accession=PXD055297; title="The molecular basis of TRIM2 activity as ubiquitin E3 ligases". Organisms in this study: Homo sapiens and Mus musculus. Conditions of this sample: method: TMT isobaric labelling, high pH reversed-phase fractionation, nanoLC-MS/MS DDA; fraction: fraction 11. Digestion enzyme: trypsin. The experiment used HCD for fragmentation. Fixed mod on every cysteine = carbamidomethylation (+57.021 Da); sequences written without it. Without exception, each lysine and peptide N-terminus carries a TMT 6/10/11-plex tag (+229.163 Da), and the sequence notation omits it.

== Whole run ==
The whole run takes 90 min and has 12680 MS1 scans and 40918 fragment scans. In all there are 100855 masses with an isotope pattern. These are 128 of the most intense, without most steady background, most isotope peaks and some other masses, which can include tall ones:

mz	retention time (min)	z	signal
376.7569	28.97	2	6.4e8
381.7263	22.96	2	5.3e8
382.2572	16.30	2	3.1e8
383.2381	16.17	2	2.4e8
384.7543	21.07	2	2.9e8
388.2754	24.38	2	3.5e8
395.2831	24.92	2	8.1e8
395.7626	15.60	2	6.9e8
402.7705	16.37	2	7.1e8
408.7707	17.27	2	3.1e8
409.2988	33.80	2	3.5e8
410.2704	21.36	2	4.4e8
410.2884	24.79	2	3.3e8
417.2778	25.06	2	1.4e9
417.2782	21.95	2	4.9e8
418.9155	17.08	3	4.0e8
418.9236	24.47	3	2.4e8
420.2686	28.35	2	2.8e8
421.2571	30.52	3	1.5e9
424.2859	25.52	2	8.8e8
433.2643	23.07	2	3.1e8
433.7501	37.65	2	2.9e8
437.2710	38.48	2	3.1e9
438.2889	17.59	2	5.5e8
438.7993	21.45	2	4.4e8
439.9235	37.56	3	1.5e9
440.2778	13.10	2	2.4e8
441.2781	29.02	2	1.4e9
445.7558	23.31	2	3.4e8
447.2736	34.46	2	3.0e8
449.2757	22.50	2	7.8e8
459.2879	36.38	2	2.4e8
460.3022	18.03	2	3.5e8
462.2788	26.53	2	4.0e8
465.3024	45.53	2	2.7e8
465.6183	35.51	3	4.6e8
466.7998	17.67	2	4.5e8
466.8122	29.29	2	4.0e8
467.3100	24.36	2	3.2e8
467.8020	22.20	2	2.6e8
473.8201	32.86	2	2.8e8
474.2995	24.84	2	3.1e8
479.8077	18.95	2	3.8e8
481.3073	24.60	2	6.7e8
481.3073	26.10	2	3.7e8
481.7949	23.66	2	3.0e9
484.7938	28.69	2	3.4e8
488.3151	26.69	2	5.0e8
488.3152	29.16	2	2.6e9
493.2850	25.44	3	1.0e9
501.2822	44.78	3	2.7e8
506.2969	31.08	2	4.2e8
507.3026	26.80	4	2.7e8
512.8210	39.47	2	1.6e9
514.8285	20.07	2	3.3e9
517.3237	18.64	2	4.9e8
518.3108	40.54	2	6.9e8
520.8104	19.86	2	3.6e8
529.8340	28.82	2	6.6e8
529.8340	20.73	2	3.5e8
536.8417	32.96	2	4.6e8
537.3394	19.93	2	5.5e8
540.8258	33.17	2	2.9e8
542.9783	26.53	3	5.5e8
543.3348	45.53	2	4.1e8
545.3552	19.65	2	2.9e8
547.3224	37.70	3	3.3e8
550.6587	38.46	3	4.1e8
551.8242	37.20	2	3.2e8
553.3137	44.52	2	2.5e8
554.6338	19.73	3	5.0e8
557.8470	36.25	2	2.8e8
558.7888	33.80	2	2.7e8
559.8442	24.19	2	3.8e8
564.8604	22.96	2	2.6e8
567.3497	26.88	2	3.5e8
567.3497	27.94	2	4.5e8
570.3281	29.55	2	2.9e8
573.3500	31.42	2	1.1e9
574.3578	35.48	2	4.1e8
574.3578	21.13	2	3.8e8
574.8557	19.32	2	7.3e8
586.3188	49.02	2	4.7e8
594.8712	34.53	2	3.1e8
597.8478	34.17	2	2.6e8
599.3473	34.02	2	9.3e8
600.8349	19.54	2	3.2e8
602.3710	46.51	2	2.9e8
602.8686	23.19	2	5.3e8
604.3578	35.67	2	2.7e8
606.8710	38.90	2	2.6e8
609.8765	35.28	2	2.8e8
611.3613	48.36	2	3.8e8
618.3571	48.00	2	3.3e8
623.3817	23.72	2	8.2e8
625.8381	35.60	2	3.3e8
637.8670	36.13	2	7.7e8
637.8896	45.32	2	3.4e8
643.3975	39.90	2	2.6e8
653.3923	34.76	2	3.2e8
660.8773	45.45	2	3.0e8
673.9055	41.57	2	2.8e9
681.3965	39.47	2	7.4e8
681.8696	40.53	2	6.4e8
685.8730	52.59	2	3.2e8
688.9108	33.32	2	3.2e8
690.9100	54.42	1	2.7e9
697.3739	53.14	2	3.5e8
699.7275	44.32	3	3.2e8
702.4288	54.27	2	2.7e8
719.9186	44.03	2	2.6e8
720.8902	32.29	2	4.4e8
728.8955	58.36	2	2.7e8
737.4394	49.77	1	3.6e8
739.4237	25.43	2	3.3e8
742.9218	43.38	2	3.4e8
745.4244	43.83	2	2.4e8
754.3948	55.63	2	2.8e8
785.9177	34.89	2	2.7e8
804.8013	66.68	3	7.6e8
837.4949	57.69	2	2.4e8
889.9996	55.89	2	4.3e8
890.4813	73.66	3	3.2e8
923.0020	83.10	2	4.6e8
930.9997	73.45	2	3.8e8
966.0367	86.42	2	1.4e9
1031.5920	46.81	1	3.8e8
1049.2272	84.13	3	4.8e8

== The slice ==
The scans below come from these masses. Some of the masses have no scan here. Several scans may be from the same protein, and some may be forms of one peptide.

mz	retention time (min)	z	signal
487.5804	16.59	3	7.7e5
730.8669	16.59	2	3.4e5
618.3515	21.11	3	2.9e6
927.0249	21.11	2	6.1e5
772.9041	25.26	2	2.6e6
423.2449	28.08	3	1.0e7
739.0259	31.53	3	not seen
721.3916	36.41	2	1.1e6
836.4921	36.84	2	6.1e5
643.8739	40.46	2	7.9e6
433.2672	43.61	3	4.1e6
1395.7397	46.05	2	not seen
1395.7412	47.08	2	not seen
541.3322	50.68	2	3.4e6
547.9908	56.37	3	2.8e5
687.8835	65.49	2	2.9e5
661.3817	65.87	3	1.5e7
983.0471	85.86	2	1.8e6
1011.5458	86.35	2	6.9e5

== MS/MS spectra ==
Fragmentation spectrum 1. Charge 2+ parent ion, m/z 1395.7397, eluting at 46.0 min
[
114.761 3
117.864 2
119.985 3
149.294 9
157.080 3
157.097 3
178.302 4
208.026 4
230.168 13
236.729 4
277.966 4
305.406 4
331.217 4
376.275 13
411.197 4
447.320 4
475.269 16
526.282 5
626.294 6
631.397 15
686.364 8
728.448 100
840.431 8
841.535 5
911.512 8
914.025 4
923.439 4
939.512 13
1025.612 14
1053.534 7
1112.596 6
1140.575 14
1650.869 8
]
Fragment matches: 376.275 [y(1) +K], 447.320 [y(2) +A], 631.397 [y(4) +PS], 728.448 [y(5) +P], 841.535 [y(6) +L], 1025.612 [y(8) +PS], 1650.869 [y(17)], 331.217 [b(1) +T], 475.269 [b(3) +GS], 686.364 [b(6) +PGG], 840.431 [b(8) +PG], 939.512 [b(9) +V], 1053.534 [b(11) +GG], 1140.575 [b(12) +S], 911.512 [a(9)], 157.097 [int. GV], 411.197 [int. PGGGAA], 230.168 [whole tag]
Sequences that fit: {"TGSPGGPGVGGSPGGGAAGASPSLPPSAK": "fairly confident, 90%"}

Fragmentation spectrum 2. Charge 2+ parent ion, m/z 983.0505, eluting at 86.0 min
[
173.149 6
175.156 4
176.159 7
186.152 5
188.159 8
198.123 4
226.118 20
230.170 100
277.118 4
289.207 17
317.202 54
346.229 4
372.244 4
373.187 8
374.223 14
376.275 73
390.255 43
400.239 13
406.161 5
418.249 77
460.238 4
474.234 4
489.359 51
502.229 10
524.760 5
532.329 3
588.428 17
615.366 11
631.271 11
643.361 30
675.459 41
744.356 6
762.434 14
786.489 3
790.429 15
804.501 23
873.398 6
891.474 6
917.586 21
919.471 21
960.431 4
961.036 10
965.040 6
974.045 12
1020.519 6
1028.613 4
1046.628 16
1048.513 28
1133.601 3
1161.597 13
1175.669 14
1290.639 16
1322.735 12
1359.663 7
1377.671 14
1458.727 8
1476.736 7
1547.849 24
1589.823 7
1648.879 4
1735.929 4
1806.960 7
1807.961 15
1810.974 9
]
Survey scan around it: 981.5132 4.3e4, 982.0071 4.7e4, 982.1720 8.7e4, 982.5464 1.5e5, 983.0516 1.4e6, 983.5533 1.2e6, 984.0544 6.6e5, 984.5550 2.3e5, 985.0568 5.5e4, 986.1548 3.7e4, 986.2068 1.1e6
Fragment matches: 376.275 [y(1) +K], 489.359 [y(2) +L], 588.428 [y(3) +V], 675.459 [y(4) +S], 804.501 [y(5) +E], 917.586 [y(6) +L], 1046.628 [y(7) +E], 1175.669 [y(8) +E], 1322.735 [y(9) +F], 1547.849 [y(11) +PQ], 317.202 [b(1) +S], 418.249 [b(2) +T], 643.361 [b(4) +PQ], 790.429 [b(5) +F], 919.471 [b(6) +E], 1048.513 [b(7) +E], 1161.597 [b(8) +L], 1290.639 [b(9) +E], 1377.671 [b(10) +S], 1476.736 [b(11) +V], 1589.823 [b(12) +L], 786.489 [y(5)-18], 1028.613 [y(7)-18], 400.239 [b(2)-18], 1359.663 [b(10)-18], 1458.727 [b(11)-18], 289.207 [a(1)], 390.255 [a(2)], 615.366 [a(4)], 762.434 [a(5)], 891.474 [a(6)], 1020.519 [a(7)], 1133.601 [a(8)], 974.045 [p-18(2+)], 198.123 [int. PQ-28], 226.118 [int. PQ], 277.118 [int. FE], 373.187 [int. PQF], 406.161 [int. FEE], 474.234 [int. TPQF], 502.229 [int. PQFE], 631.271 [int. PQFEE], 744.356 [int. PQFEEL], 230.170 [whole tag]
Sequences that fit: {"STPQFEELESVLK": "confident, 99%"}

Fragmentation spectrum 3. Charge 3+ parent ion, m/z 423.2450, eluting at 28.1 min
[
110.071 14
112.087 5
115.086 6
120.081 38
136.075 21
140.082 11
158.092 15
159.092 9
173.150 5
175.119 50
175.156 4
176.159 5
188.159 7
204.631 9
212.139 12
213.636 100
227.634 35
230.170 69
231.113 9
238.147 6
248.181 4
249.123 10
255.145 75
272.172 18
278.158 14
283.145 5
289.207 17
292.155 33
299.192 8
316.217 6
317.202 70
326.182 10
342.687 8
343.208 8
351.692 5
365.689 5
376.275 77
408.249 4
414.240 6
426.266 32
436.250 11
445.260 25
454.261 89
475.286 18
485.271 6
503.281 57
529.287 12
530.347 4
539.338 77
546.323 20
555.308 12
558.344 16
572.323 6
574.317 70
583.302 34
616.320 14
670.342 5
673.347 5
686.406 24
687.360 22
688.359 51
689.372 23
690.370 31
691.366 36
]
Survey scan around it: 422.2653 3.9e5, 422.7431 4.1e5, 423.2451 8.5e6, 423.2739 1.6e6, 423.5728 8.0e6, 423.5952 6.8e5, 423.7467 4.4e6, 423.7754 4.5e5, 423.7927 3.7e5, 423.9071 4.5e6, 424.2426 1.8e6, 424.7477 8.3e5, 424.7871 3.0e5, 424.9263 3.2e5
Fragment matches: no ion series assigned
Sequences that fit: unidentified

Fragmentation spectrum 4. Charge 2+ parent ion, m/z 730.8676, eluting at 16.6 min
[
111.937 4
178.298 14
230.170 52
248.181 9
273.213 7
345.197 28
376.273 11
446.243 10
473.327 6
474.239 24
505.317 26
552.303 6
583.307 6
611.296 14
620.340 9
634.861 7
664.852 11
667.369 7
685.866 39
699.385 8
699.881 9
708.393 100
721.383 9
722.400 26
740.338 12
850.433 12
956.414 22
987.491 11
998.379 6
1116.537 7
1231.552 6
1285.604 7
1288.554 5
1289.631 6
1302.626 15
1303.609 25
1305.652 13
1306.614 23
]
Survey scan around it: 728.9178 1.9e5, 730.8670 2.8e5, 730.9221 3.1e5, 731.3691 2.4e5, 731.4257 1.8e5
Fragment matches: 376.273 [y(1) +K], 505.317 [y(2) +E], 620.340 [y(3) +D], 721.383 [y(4) +T], 850.433 [y(5) +E], 987.491 [y(6) +H], 1116.537 [y(7) +E], 345.197 [b(1) +D], 474.239 [b(2) +E], 611.296 [b(3) +H], 740.338 [b(4) +E], 956.414 [b(6) +TD], 446.243 [a(2)], 583.307 [a(3)], 230.170 [whole tag]
Sequences that fit: {"DEHETDEK": "confident, 99%"}

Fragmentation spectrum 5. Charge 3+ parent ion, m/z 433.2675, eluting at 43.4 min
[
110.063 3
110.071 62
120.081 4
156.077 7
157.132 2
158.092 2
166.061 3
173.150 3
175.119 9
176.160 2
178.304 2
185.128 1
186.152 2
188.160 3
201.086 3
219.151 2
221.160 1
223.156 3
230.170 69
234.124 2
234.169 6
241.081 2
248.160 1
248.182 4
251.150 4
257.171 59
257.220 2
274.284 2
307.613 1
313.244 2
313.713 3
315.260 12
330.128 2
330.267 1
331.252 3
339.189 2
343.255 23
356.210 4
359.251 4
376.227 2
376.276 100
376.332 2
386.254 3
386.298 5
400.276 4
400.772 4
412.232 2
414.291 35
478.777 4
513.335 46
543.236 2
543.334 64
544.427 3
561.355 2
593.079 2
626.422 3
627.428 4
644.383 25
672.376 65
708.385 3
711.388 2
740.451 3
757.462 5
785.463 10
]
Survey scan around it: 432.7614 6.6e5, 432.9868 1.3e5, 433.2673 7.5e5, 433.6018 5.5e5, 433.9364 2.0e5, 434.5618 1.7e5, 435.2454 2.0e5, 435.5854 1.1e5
Fragment matches: 376.276 [y(1) +K], 513.335 [y(2) +H], 257.171 [y(2)(2+)], 626.422 [y(3) +L], 313.713 [y(3)(2+)], 343.255 [b(1) +L], 414.291 [b(2) +A], 543.334 [b(3) +E], 672.376 [b(4) +E], 785.463 [b(5) +L], 359.251 [y(1)-17], 315.260 [a(1)], 386.298 [a(2)], 644.383 [a(4)], 757.462 [a(5)], 201.086 [int. AE], 223.156 [int. LH-28], 251.150 [int. LH], 330.128 [int. AEE], 110.071 [imm. H], 230.170 [whole tag]
Sequences that fit: {"LAEELHK": "fairly confident, 90%"}

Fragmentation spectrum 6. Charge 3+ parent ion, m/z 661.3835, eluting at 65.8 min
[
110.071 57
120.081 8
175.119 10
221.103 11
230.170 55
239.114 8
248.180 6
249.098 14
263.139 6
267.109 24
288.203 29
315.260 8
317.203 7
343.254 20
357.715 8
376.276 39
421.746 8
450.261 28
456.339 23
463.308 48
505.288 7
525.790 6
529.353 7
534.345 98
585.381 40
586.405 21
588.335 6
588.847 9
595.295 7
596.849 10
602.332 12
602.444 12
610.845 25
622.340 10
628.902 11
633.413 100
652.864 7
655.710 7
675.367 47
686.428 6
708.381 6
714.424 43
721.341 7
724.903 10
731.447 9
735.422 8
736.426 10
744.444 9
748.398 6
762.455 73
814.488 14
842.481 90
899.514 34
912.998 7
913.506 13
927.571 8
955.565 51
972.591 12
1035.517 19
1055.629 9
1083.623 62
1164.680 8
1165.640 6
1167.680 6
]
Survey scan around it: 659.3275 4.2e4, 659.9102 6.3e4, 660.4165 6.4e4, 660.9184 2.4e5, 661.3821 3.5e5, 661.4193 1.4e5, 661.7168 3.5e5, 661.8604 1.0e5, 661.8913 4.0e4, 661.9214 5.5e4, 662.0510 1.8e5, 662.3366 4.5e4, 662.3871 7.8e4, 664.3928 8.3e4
Fragment matches: 376.276 [y(1) +K], 463.308 [y(2) +S], 534.345 [y(3) +A], 633.413 [y(4) +V], 762.455 [y(5) +E], 899.514 [y(6) +H], 450.261 [y(6)(2+)], 343.254 [b(1) +L], 456.339 [b(2) +L], 585.381 [b(3) +E], 714.424 [b(4) +E], 842.481 [b(5) +Q], 955.565 [b(6) +L], 1083.623 [b(7) +Q], 610.845 [b(8)(2+) +H], 675.367 [b(9)(2+) +E], 724.903 [b(10)(2+) +V], 744.444 [y(5)-18], 505.288 [y(7)-18(2+)], 602.332 [b(8)-17(2+)], 315.260 [a(1)], 686.428 [a(4)], 814.488 [a(5)], 927.571 [a(6)], 1055.629 [a(7)], 655.710 [p-17(3+)], 239.114 [int. HE-28], 249.098 [int. HE-18], 267.109 [int. HE], 110.071 [imm. H], 230.170 [whole tag]
Sequences that fit: {"LLEEQLQHEVASK": "confident, 99%"}

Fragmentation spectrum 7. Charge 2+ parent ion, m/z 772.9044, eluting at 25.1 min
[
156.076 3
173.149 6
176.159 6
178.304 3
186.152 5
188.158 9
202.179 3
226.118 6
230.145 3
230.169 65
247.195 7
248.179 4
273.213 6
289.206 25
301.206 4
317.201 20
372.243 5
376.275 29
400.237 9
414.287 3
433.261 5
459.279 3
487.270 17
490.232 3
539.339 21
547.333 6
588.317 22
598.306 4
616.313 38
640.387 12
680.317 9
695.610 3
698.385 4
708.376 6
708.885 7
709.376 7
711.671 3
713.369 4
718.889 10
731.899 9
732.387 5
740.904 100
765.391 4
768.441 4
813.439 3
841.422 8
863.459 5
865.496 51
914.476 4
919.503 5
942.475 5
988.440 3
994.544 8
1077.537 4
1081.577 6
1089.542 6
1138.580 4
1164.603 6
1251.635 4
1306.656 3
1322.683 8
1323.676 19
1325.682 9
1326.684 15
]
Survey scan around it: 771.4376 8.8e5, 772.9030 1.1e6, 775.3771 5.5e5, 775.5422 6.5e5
Fragment matches: 376.275 [y(1) +K], 539.339 [y(2) +Y], 640.387 [y(3) +T], 768.441 [y(4) +Q], 865.496 [y(5) +P], 994.544 [y(6) +E], 1081.577 [y(7) +S], 317.201 [b(1) +S], 680.317 [b(4) +M[Oxidation]SE], 1164.603 [y(8)-64], 400.237 [b(2)-64], 487.270 [b(3)-64], 616.313 [b(4)-64], 713.369 [b(5)-64], 841.422 [b(6)-64], 942.475 [b(7)-64], 289.206 [a(1)], 740.904 [p-64(2+)], 490.232 [int. PQTY], 230.169 [whole tag]
Sequences that fit: {"SM[Oxidation]SEPQTYK": "confident, 99%"}

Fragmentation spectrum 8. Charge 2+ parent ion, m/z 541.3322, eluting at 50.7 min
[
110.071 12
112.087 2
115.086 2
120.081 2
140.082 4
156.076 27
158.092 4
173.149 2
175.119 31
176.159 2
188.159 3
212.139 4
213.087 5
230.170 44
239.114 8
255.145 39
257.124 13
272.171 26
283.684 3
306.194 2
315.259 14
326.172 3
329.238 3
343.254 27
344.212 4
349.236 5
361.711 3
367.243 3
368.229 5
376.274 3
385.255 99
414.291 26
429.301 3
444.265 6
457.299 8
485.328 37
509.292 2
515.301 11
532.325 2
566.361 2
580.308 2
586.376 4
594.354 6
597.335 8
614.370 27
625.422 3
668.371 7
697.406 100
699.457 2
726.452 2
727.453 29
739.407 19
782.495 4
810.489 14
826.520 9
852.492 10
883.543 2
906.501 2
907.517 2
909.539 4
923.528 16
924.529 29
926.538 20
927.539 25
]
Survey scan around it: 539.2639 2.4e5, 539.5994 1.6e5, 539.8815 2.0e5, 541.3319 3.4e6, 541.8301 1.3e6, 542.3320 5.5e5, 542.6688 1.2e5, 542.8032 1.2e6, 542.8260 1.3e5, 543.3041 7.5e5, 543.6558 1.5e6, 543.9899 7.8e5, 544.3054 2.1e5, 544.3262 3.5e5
Fragment matches: 175.119 [y(1) +R], 272.171 [y(2) +P], 385.255 [y(3) +I], 597.335 [y(5) +PD], 668.371 [y(6) +A], 739.407 [y(7) +A], 343.254 [b(1) +L], 414.291 [b(2) +A], 485.328 [b(3) +A], 697.406 [b(5) +PD], 810.489 [b(6) +I], 158.092 [y(1)-17], 255.145 [y(2)-17], 367.243 [y(3)-18], 368.229 [y(3)-17], 580.308 [y(5)-17], 315.259 [a(1)], 782.495 [a(6)], 532.325 [p-18(2+)], 213.087 [int. PD], 326.172 [int. PDI], 112.087 [imm. R-17], 230.170 [whole tag]
Sequences that fit: {"LAAPDIPR": "confident, 99%"}

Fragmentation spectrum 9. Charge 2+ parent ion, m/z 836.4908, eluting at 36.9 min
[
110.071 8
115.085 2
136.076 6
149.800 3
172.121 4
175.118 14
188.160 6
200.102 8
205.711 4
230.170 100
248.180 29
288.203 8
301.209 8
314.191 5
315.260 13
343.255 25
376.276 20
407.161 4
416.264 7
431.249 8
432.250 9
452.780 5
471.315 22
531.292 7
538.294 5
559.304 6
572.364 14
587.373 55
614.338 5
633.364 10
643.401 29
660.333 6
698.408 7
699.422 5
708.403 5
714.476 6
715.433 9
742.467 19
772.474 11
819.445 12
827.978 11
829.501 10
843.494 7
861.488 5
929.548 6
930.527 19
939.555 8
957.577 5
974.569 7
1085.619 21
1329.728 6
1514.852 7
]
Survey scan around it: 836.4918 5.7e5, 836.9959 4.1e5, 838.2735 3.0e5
Fragment matches: 376.276 [y(1) +K], 587.373 [y(3) +PN], 715.433 [y(4) +Q], 843.494 [y(5) +Q], 930.527 [y(6) +S], 1329.728 [y(10)], 343.255 [b(1) +L], 471.315 [b(2) +Q], 572.364 [b(3) +T], 643.401 [b(4) +A], 742.467 [b(5) +V], 829.501 [b(6) +S], 1085.619 [b(8) +QQ], 698.408 [y(4)-17], 939.555 [b(7)-18], 315.260 [a(1)], 714.476 [a(5)], 827.978 [p-17(2+)], 230.170 [whole tag]
Sequences that fit: {"LQTAVSQQPNK": "confident, 99%"}

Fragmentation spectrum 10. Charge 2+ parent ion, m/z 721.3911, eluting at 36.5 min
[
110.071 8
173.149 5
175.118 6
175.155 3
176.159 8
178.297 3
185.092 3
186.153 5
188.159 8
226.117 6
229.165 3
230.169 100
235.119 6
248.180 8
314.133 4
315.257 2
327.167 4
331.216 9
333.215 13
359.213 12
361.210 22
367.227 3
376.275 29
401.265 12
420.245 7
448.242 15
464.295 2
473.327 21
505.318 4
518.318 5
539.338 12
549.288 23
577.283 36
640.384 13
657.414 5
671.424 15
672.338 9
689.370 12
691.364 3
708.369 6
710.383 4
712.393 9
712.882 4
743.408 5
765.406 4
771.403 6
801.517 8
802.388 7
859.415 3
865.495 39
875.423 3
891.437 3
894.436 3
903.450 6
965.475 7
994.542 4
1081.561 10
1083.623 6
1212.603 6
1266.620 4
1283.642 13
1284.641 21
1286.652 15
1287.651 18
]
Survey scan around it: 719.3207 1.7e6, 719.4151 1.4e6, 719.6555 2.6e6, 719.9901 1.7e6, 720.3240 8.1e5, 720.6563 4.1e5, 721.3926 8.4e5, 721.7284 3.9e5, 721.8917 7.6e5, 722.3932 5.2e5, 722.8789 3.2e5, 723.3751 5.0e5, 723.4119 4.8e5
Against scan 7, the neutral mass is about 103.03 Da lighter. Recurring here: scan 7's y(1), y(2), y(3), y(5), y(6) and y(7). Moved by the same mass: that scan's b(4) to 577.283 (b(3) here).
Fragment matches: 376.275 [y(1) +K], 539.338 [y(2) +Y], 640.384 [y(3) +T], 865.495 [y(5) +PQ], 994.542 [y(6) +E], 1081.561 [y(7) +S], 361.210 [b(1) +M], 448.242 [b(2) +S], 577.283 [b(3) +E], 802.388 [b(5) +PQ], 903.450 [b(6) +T], 333.215 [a(1)], 420.245 [a(2)], 549.288 [a(3)], 712.882 [p-17(2+)], 314.133 [int. SEP], 327.167 [int. PQT], 230.169 [whole tag]
Sequences that fit: {"MSEPQTYK": "confident, 98%"}

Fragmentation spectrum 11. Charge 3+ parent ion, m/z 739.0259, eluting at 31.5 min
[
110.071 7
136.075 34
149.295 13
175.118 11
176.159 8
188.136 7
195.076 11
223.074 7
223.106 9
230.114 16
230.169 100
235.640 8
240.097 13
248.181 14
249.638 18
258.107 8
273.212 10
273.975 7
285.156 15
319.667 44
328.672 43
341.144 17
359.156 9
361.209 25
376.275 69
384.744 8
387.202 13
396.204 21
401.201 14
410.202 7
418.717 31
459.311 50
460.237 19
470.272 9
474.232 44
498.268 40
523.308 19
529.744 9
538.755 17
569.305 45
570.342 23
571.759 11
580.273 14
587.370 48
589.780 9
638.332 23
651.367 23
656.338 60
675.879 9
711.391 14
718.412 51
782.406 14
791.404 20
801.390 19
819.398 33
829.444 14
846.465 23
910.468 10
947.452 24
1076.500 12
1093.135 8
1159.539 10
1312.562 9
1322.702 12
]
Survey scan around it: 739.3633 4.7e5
Fragment matches: 376.275 [y(1) +K], 523.308 [y(2) +M[Oxidation]], 651.367 [y(3) +Q], 782.406 [y(4) +M], 910.468 [y(5) +Q], 361.209 [b(1) +M], 498.268 [b(2) +H], 249.638 [b(2)(2+)], 569.305 [b(3) +A], 285.156 [b(3)(2+)], 656.338 [b(4) +S], 328.672 [b(4)(2+)], 819.398 [b(5) +Y], 410.202 [b(5)(2+)], 947.452 [b(6) +Q], 474.232 [b(6)(2+)], 1076.500 [b(7) +E], 538.755 [b(7)(2+)], 459.311 [y(2)-64], 587.370 [y(3)-64], 718.412 [y(4)-64], 846.465 [y(5)-64], 638.332 [b(4)-18], 319.667 [b(4)-18(2+)], 801.390 [b(5)-18], 401.201 [b(5)-18(2+)], 529.744 [b(7)-18(2+)], 1159.539 [b(8)-18], 580.273 [b(8)-18(2+)], 470.272 [a(2)], 791.404 [a(5)], 230.114 [int. TQ], 240.097 [int. QE-18], 258.107 [int. QE], 341.144 [int. QET-18], 359.156 [int. QET], 110.071 [imm. H], 136.075 [imm. Y], 230.169 [whole tag]
Sequences that fit: {"MHASYQETQQMQM[Oxidation]K": "confident, 99%"}

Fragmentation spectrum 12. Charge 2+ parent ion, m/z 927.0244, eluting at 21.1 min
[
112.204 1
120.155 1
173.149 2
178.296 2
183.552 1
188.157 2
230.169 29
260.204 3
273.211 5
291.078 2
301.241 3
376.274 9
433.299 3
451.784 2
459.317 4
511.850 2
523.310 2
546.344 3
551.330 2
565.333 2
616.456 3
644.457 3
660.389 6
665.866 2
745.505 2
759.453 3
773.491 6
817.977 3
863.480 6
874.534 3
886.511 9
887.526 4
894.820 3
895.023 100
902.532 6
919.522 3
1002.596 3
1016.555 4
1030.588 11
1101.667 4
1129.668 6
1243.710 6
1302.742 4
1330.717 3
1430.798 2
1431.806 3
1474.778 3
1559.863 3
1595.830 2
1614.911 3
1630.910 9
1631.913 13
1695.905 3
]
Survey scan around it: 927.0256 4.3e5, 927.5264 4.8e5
Fragment matches: 376.274 [y(1) +K], 523.310 [y(2) +M[Oxidation]], 644.457 [b(2) +GK], 773.491 [b(3) +E], 902.532 [b(4) +E], 1030.588 [b(5) +Q], 1129.668 [b(6) +V], 565.333 [b(6)(2+)], 1243.710 [b(7) +N], 1330.717 [b(8) +S], 665.866 [b(8)(2+)], 546.344 [y(3)-64], 660.389 [y(4)-64], 759.453 [y(5)-64], 1016.555 [y(7)-64], 616.456 [a(2)], 745.505 [a(3)], 874.534 [a(4)], 1002.596 [a(5)], 1101.667 [a(6)], 1302.742 [a(8)], 895.023 [p-64(2+)], 230.169 [whole tag]
Sequences that fit: {"GKEEQVNSM[Oxidation]K": "confident, 99%"}

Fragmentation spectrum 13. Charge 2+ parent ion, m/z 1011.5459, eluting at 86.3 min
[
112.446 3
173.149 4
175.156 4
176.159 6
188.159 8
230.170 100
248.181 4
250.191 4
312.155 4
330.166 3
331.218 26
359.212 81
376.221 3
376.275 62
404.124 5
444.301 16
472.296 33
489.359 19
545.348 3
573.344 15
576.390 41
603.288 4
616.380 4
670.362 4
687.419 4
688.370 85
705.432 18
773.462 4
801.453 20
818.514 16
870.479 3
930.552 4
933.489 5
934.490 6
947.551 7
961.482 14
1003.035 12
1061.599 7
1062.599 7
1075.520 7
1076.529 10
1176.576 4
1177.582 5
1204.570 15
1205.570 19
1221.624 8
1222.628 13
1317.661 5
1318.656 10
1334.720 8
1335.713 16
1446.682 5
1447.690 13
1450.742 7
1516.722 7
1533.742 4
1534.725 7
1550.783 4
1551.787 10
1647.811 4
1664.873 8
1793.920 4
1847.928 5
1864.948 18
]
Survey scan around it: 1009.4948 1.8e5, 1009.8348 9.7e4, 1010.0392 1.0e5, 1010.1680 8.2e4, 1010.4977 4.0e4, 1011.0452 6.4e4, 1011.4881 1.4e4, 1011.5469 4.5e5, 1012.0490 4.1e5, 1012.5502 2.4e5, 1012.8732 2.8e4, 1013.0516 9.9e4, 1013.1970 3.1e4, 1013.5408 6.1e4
Fragment matches: 376.275 [y(1) +K], 489.359 [y(2) +L], 576.390 [y(3) +S], 705.432 [y(4) +E], 818.514 [y(5) +L], 947.551 [y(6) +E], 1061.599 [y(7) +N], 1221.624 [y(8) +C], 1334.720 [y(9) +L], 1550.783 [y(11) +TD], 359.212 [b(1) +E], 472.296 [b(2) +I], 573.344 [b(3) +T], 688.370 [b(4) +D], 801.453 [b(5) +L], 961.482 [b(6) +C], 1075.520 [b(7) +N], 1204.570 [b(8) +E], 1317.661 [b(9) +L], 1446.682 [b(10) +E], 1533.742 [b(11) +S], 687.419 [y(4)-18], 670.362 [b(4)-18], 331.218 [a(1)], 444.301 [a(2)], 545.348 [a(3)], 773.462 [a(5)], 933.489 [a(6)], 1176.576 [a(8)], 1003.035 [p-17(2+)], 312.155 [int. ITD-18], 330.166 [int. ITD], 404.124 [int. CNE], 230.170 [whole tag], 934.490 [a(6) M+1], 1062.599 [y(7) M+1], 1177.582 [a(8) M+1], 1205.570 [b(8) M+1]
Sequences that fit: {"EITDLCNELESLK": "confident, 99%"}

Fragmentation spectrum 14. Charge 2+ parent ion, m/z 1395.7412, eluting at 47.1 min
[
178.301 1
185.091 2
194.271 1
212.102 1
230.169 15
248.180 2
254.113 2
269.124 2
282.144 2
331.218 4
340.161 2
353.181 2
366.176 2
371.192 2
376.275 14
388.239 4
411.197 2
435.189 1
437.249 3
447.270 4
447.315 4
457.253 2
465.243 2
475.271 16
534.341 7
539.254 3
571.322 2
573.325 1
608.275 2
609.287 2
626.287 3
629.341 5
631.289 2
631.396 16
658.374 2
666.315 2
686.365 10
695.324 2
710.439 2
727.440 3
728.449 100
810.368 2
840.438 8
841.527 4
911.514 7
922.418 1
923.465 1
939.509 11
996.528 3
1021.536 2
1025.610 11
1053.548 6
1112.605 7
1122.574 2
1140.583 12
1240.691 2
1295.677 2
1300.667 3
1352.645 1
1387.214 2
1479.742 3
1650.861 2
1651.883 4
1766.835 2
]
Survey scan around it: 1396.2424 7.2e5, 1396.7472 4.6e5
The same precursor as scan 1. Recurring here: scan 1's b(11), b(12), y(1), y(2), y(4), y(5), y(6) and y(8).
Fragment matches: 376.275 [y(1) +K], 447.315 [y(2) +A], 534.341 [y(3) +S], 631.396 [y(4) +P], 728.449 [y(5) +P], 841.527 [y(6) +L], 1025.610 [y(8) +PS], 331.218 [b(1) +T], 388.239 [b(2) +G], 475.271 [b(3) +S], 629.341 [b(5) +PG], 686.365 [b(6) +G], 840.438 [b(8) +PG], 939.509 [b(9) +V], 996.528 [b(10) +G], 1053.548 [b(11) +G], 1140.583 [b(12) +S], 1479.742 [b(17)], 710.439 [y(5)-18], 1122.574 [b(12)-18], 447.270 [a(3)], 658.374 [a(6)], 911.514 [a(9)], 1387.214 [p-17(2+)], 185.091 [int. SP], 212.102 [int. PGG], 269.124 [int. GGPG], 282.144 [int. PPS], 340.161 [int. PGGGA], 353.181 [int. PPSA], 366.176 [int. PGGPG], 411.197 [int. PGGGAA], 465.243 [int. PGGPGV], 230.169 [whole tag]
Sequences that fit: {"TGSPGGPGVGGSPGGGAAGASPSLPPSAK": "confident, 99%"}

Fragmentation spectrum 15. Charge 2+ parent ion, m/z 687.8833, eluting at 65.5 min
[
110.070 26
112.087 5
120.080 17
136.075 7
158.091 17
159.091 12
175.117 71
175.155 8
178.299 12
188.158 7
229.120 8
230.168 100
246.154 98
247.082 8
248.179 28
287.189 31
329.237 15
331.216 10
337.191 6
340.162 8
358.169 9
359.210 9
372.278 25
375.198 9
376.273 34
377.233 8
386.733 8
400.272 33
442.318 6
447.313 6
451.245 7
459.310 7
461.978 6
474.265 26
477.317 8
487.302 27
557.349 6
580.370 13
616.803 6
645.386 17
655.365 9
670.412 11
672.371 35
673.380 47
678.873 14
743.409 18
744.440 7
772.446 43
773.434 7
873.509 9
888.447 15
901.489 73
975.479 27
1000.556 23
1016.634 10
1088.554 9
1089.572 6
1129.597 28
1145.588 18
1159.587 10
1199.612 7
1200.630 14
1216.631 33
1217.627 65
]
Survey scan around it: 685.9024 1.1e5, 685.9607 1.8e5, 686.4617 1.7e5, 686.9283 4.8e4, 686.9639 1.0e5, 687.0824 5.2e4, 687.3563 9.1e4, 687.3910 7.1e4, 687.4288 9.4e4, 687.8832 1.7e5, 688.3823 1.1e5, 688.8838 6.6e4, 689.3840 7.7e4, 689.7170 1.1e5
Fragment matches: 175.117 [y(1) +R], 246.154 [y(2) +A], 375.198 [y(3) +E], 474.265 [y(4) +V], 888.447 [y(7) +WVE], 975.479 [y(8) +S], 1088.554 [y(9) +I], 287.189 [b(1) +G], 400.272 [b(2) +I], 487.302 [b(3) +S], 673.380 [b(4) +W], 772.446 [b(5) +V], 901.489 [b(6) +E], 1000.556 [b(7) +V], 1129.597 [b(8) +E], 1200.630 [b(9) +A], 158.091 [y(1)-17], 358.169 [y(3)-17], 655.365 [b(4)-18], 372.278 [a(2)], 459.310 [a(3)], 645.386 [a(4)], 678.873 [p-18(2+)], 112.087 [imm. R-17], 159.091 [imm. W], 230.168 [whole tag]
Sequences that fit: {"GISWVEVEAR": "confident, 99%"}

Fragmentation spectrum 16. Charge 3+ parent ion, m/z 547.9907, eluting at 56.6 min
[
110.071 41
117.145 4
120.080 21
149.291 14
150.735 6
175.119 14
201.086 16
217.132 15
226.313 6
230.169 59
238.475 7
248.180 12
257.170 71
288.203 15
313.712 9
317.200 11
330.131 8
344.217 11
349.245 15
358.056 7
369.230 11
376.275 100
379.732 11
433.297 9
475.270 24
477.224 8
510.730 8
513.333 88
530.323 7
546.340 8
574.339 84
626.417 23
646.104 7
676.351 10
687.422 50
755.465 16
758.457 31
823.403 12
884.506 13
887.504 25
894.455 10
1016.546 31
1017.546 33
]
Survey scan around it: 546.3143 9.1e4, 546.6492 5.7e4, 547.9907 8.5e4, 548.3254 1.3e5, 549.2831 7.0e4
Compared with scan 5, the neutral mass is about 344.17 Da heavier. The peaks in common include that scan's y(1), y(2), y(2)(2+), y(3) and y(3)(2+). Shifted by that mass: scan 5's b(1) to 687.422 (b(5) here), b(2) to 758.457 (b(6) here), b(3) to 887.504 (b(7) here), b(4) to 1016.546 (b(8) here).
Fragment matches: 376.275 [y(1) +K], 513.333 [y(2) +H], 257.170 [y(2)(2+)], 626.417 [y(3) +L], 313.712 [y(3)(2+)], 755.465 [y(4) +E], 884.506 [y(5) +E], 317.200 [b(1) +S], 475.270 [b(3) +AS], 574.339 [b(4) +V], 687.422 [b(5) +L], 758.457 [b(6) +A], 887.504 [b(7) +E], 1016.546 [b(8) +E], 369.230 [y(4)-18(2+)], 546.340 [a(4)], 201.086 [int. AE], 330.131 [int. AEE], 110.071 [imm. H], 230.169 [whole tag], 1017.546 [b(8) M+1]
Sequences that fit: {"SASVLAEELHK": "confident, 99%"}

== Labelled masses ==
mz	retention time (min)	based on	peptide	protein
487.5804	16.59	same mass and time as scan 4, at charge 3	DEHETDEK	U2surp
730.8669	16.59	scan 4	DEHETDEK	U2surp
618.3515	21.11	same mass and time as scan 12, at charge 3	GKEEQVNSM[Oxidation]K	Ktn1
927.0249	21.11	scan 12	GKEEQVNSM[Oxidation]K	Ktn1
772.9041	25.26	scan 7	SM[Oxidation]SEPQTYK	Atp1b3
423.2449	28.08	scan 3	no label	-
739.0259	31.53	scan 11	MHASYQETQQMQM[Oxidation]K	Ktn1
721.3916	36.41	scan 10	MSEPQTYK	Atp1b3
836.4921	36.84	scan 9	LQTAVSQQPNK	Ktn1
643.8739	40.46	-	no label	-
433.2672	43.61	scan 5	LAEELHK	Ktn1 (or a close relative)
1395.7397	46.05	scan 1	TGSPGGPGVGGSPGGGAAGASPSLPPSAK	Dync1li1
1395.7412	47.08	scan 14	TGSPGGPGVGGSPGGGAAGASPSLPPSAK	Dync1li1
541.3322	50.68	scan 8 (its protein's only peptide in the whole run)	LAAPDIPR	Adgrg1 (rests on one peptide)
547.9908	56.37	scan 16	SASVLAEELHK	Ktn1
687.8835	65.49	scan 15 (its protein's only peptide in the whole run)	GISWVEVEAR	Ttf1 (rests on one peptide)
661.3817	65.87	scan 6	LLEEQLQHEVASK	Ktn1
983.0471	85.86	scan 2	STPQFEELESVLK	Ktn1
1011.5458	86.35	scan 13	EITDLCNELESLK	Ktn1

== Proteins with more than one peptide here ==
- Scans 2, 5, 6, 9, 11, 12, 13 and 16: 8 peptides of Kinectin (Ktn1, Q61595). These scans cover residues 397-410, 600-610, 687-699, 720-730, 874-883, 904-916 and 983-995 of its 1327 residues. 1 of the peptides could also come from a close relative.
- Scans 7 and 10: 2 peptides of Sodium/potassium-transporting ATPase subunit beta-3 (Atp1b3, P97370). These scans cover residues 96-104 of its 278 residues.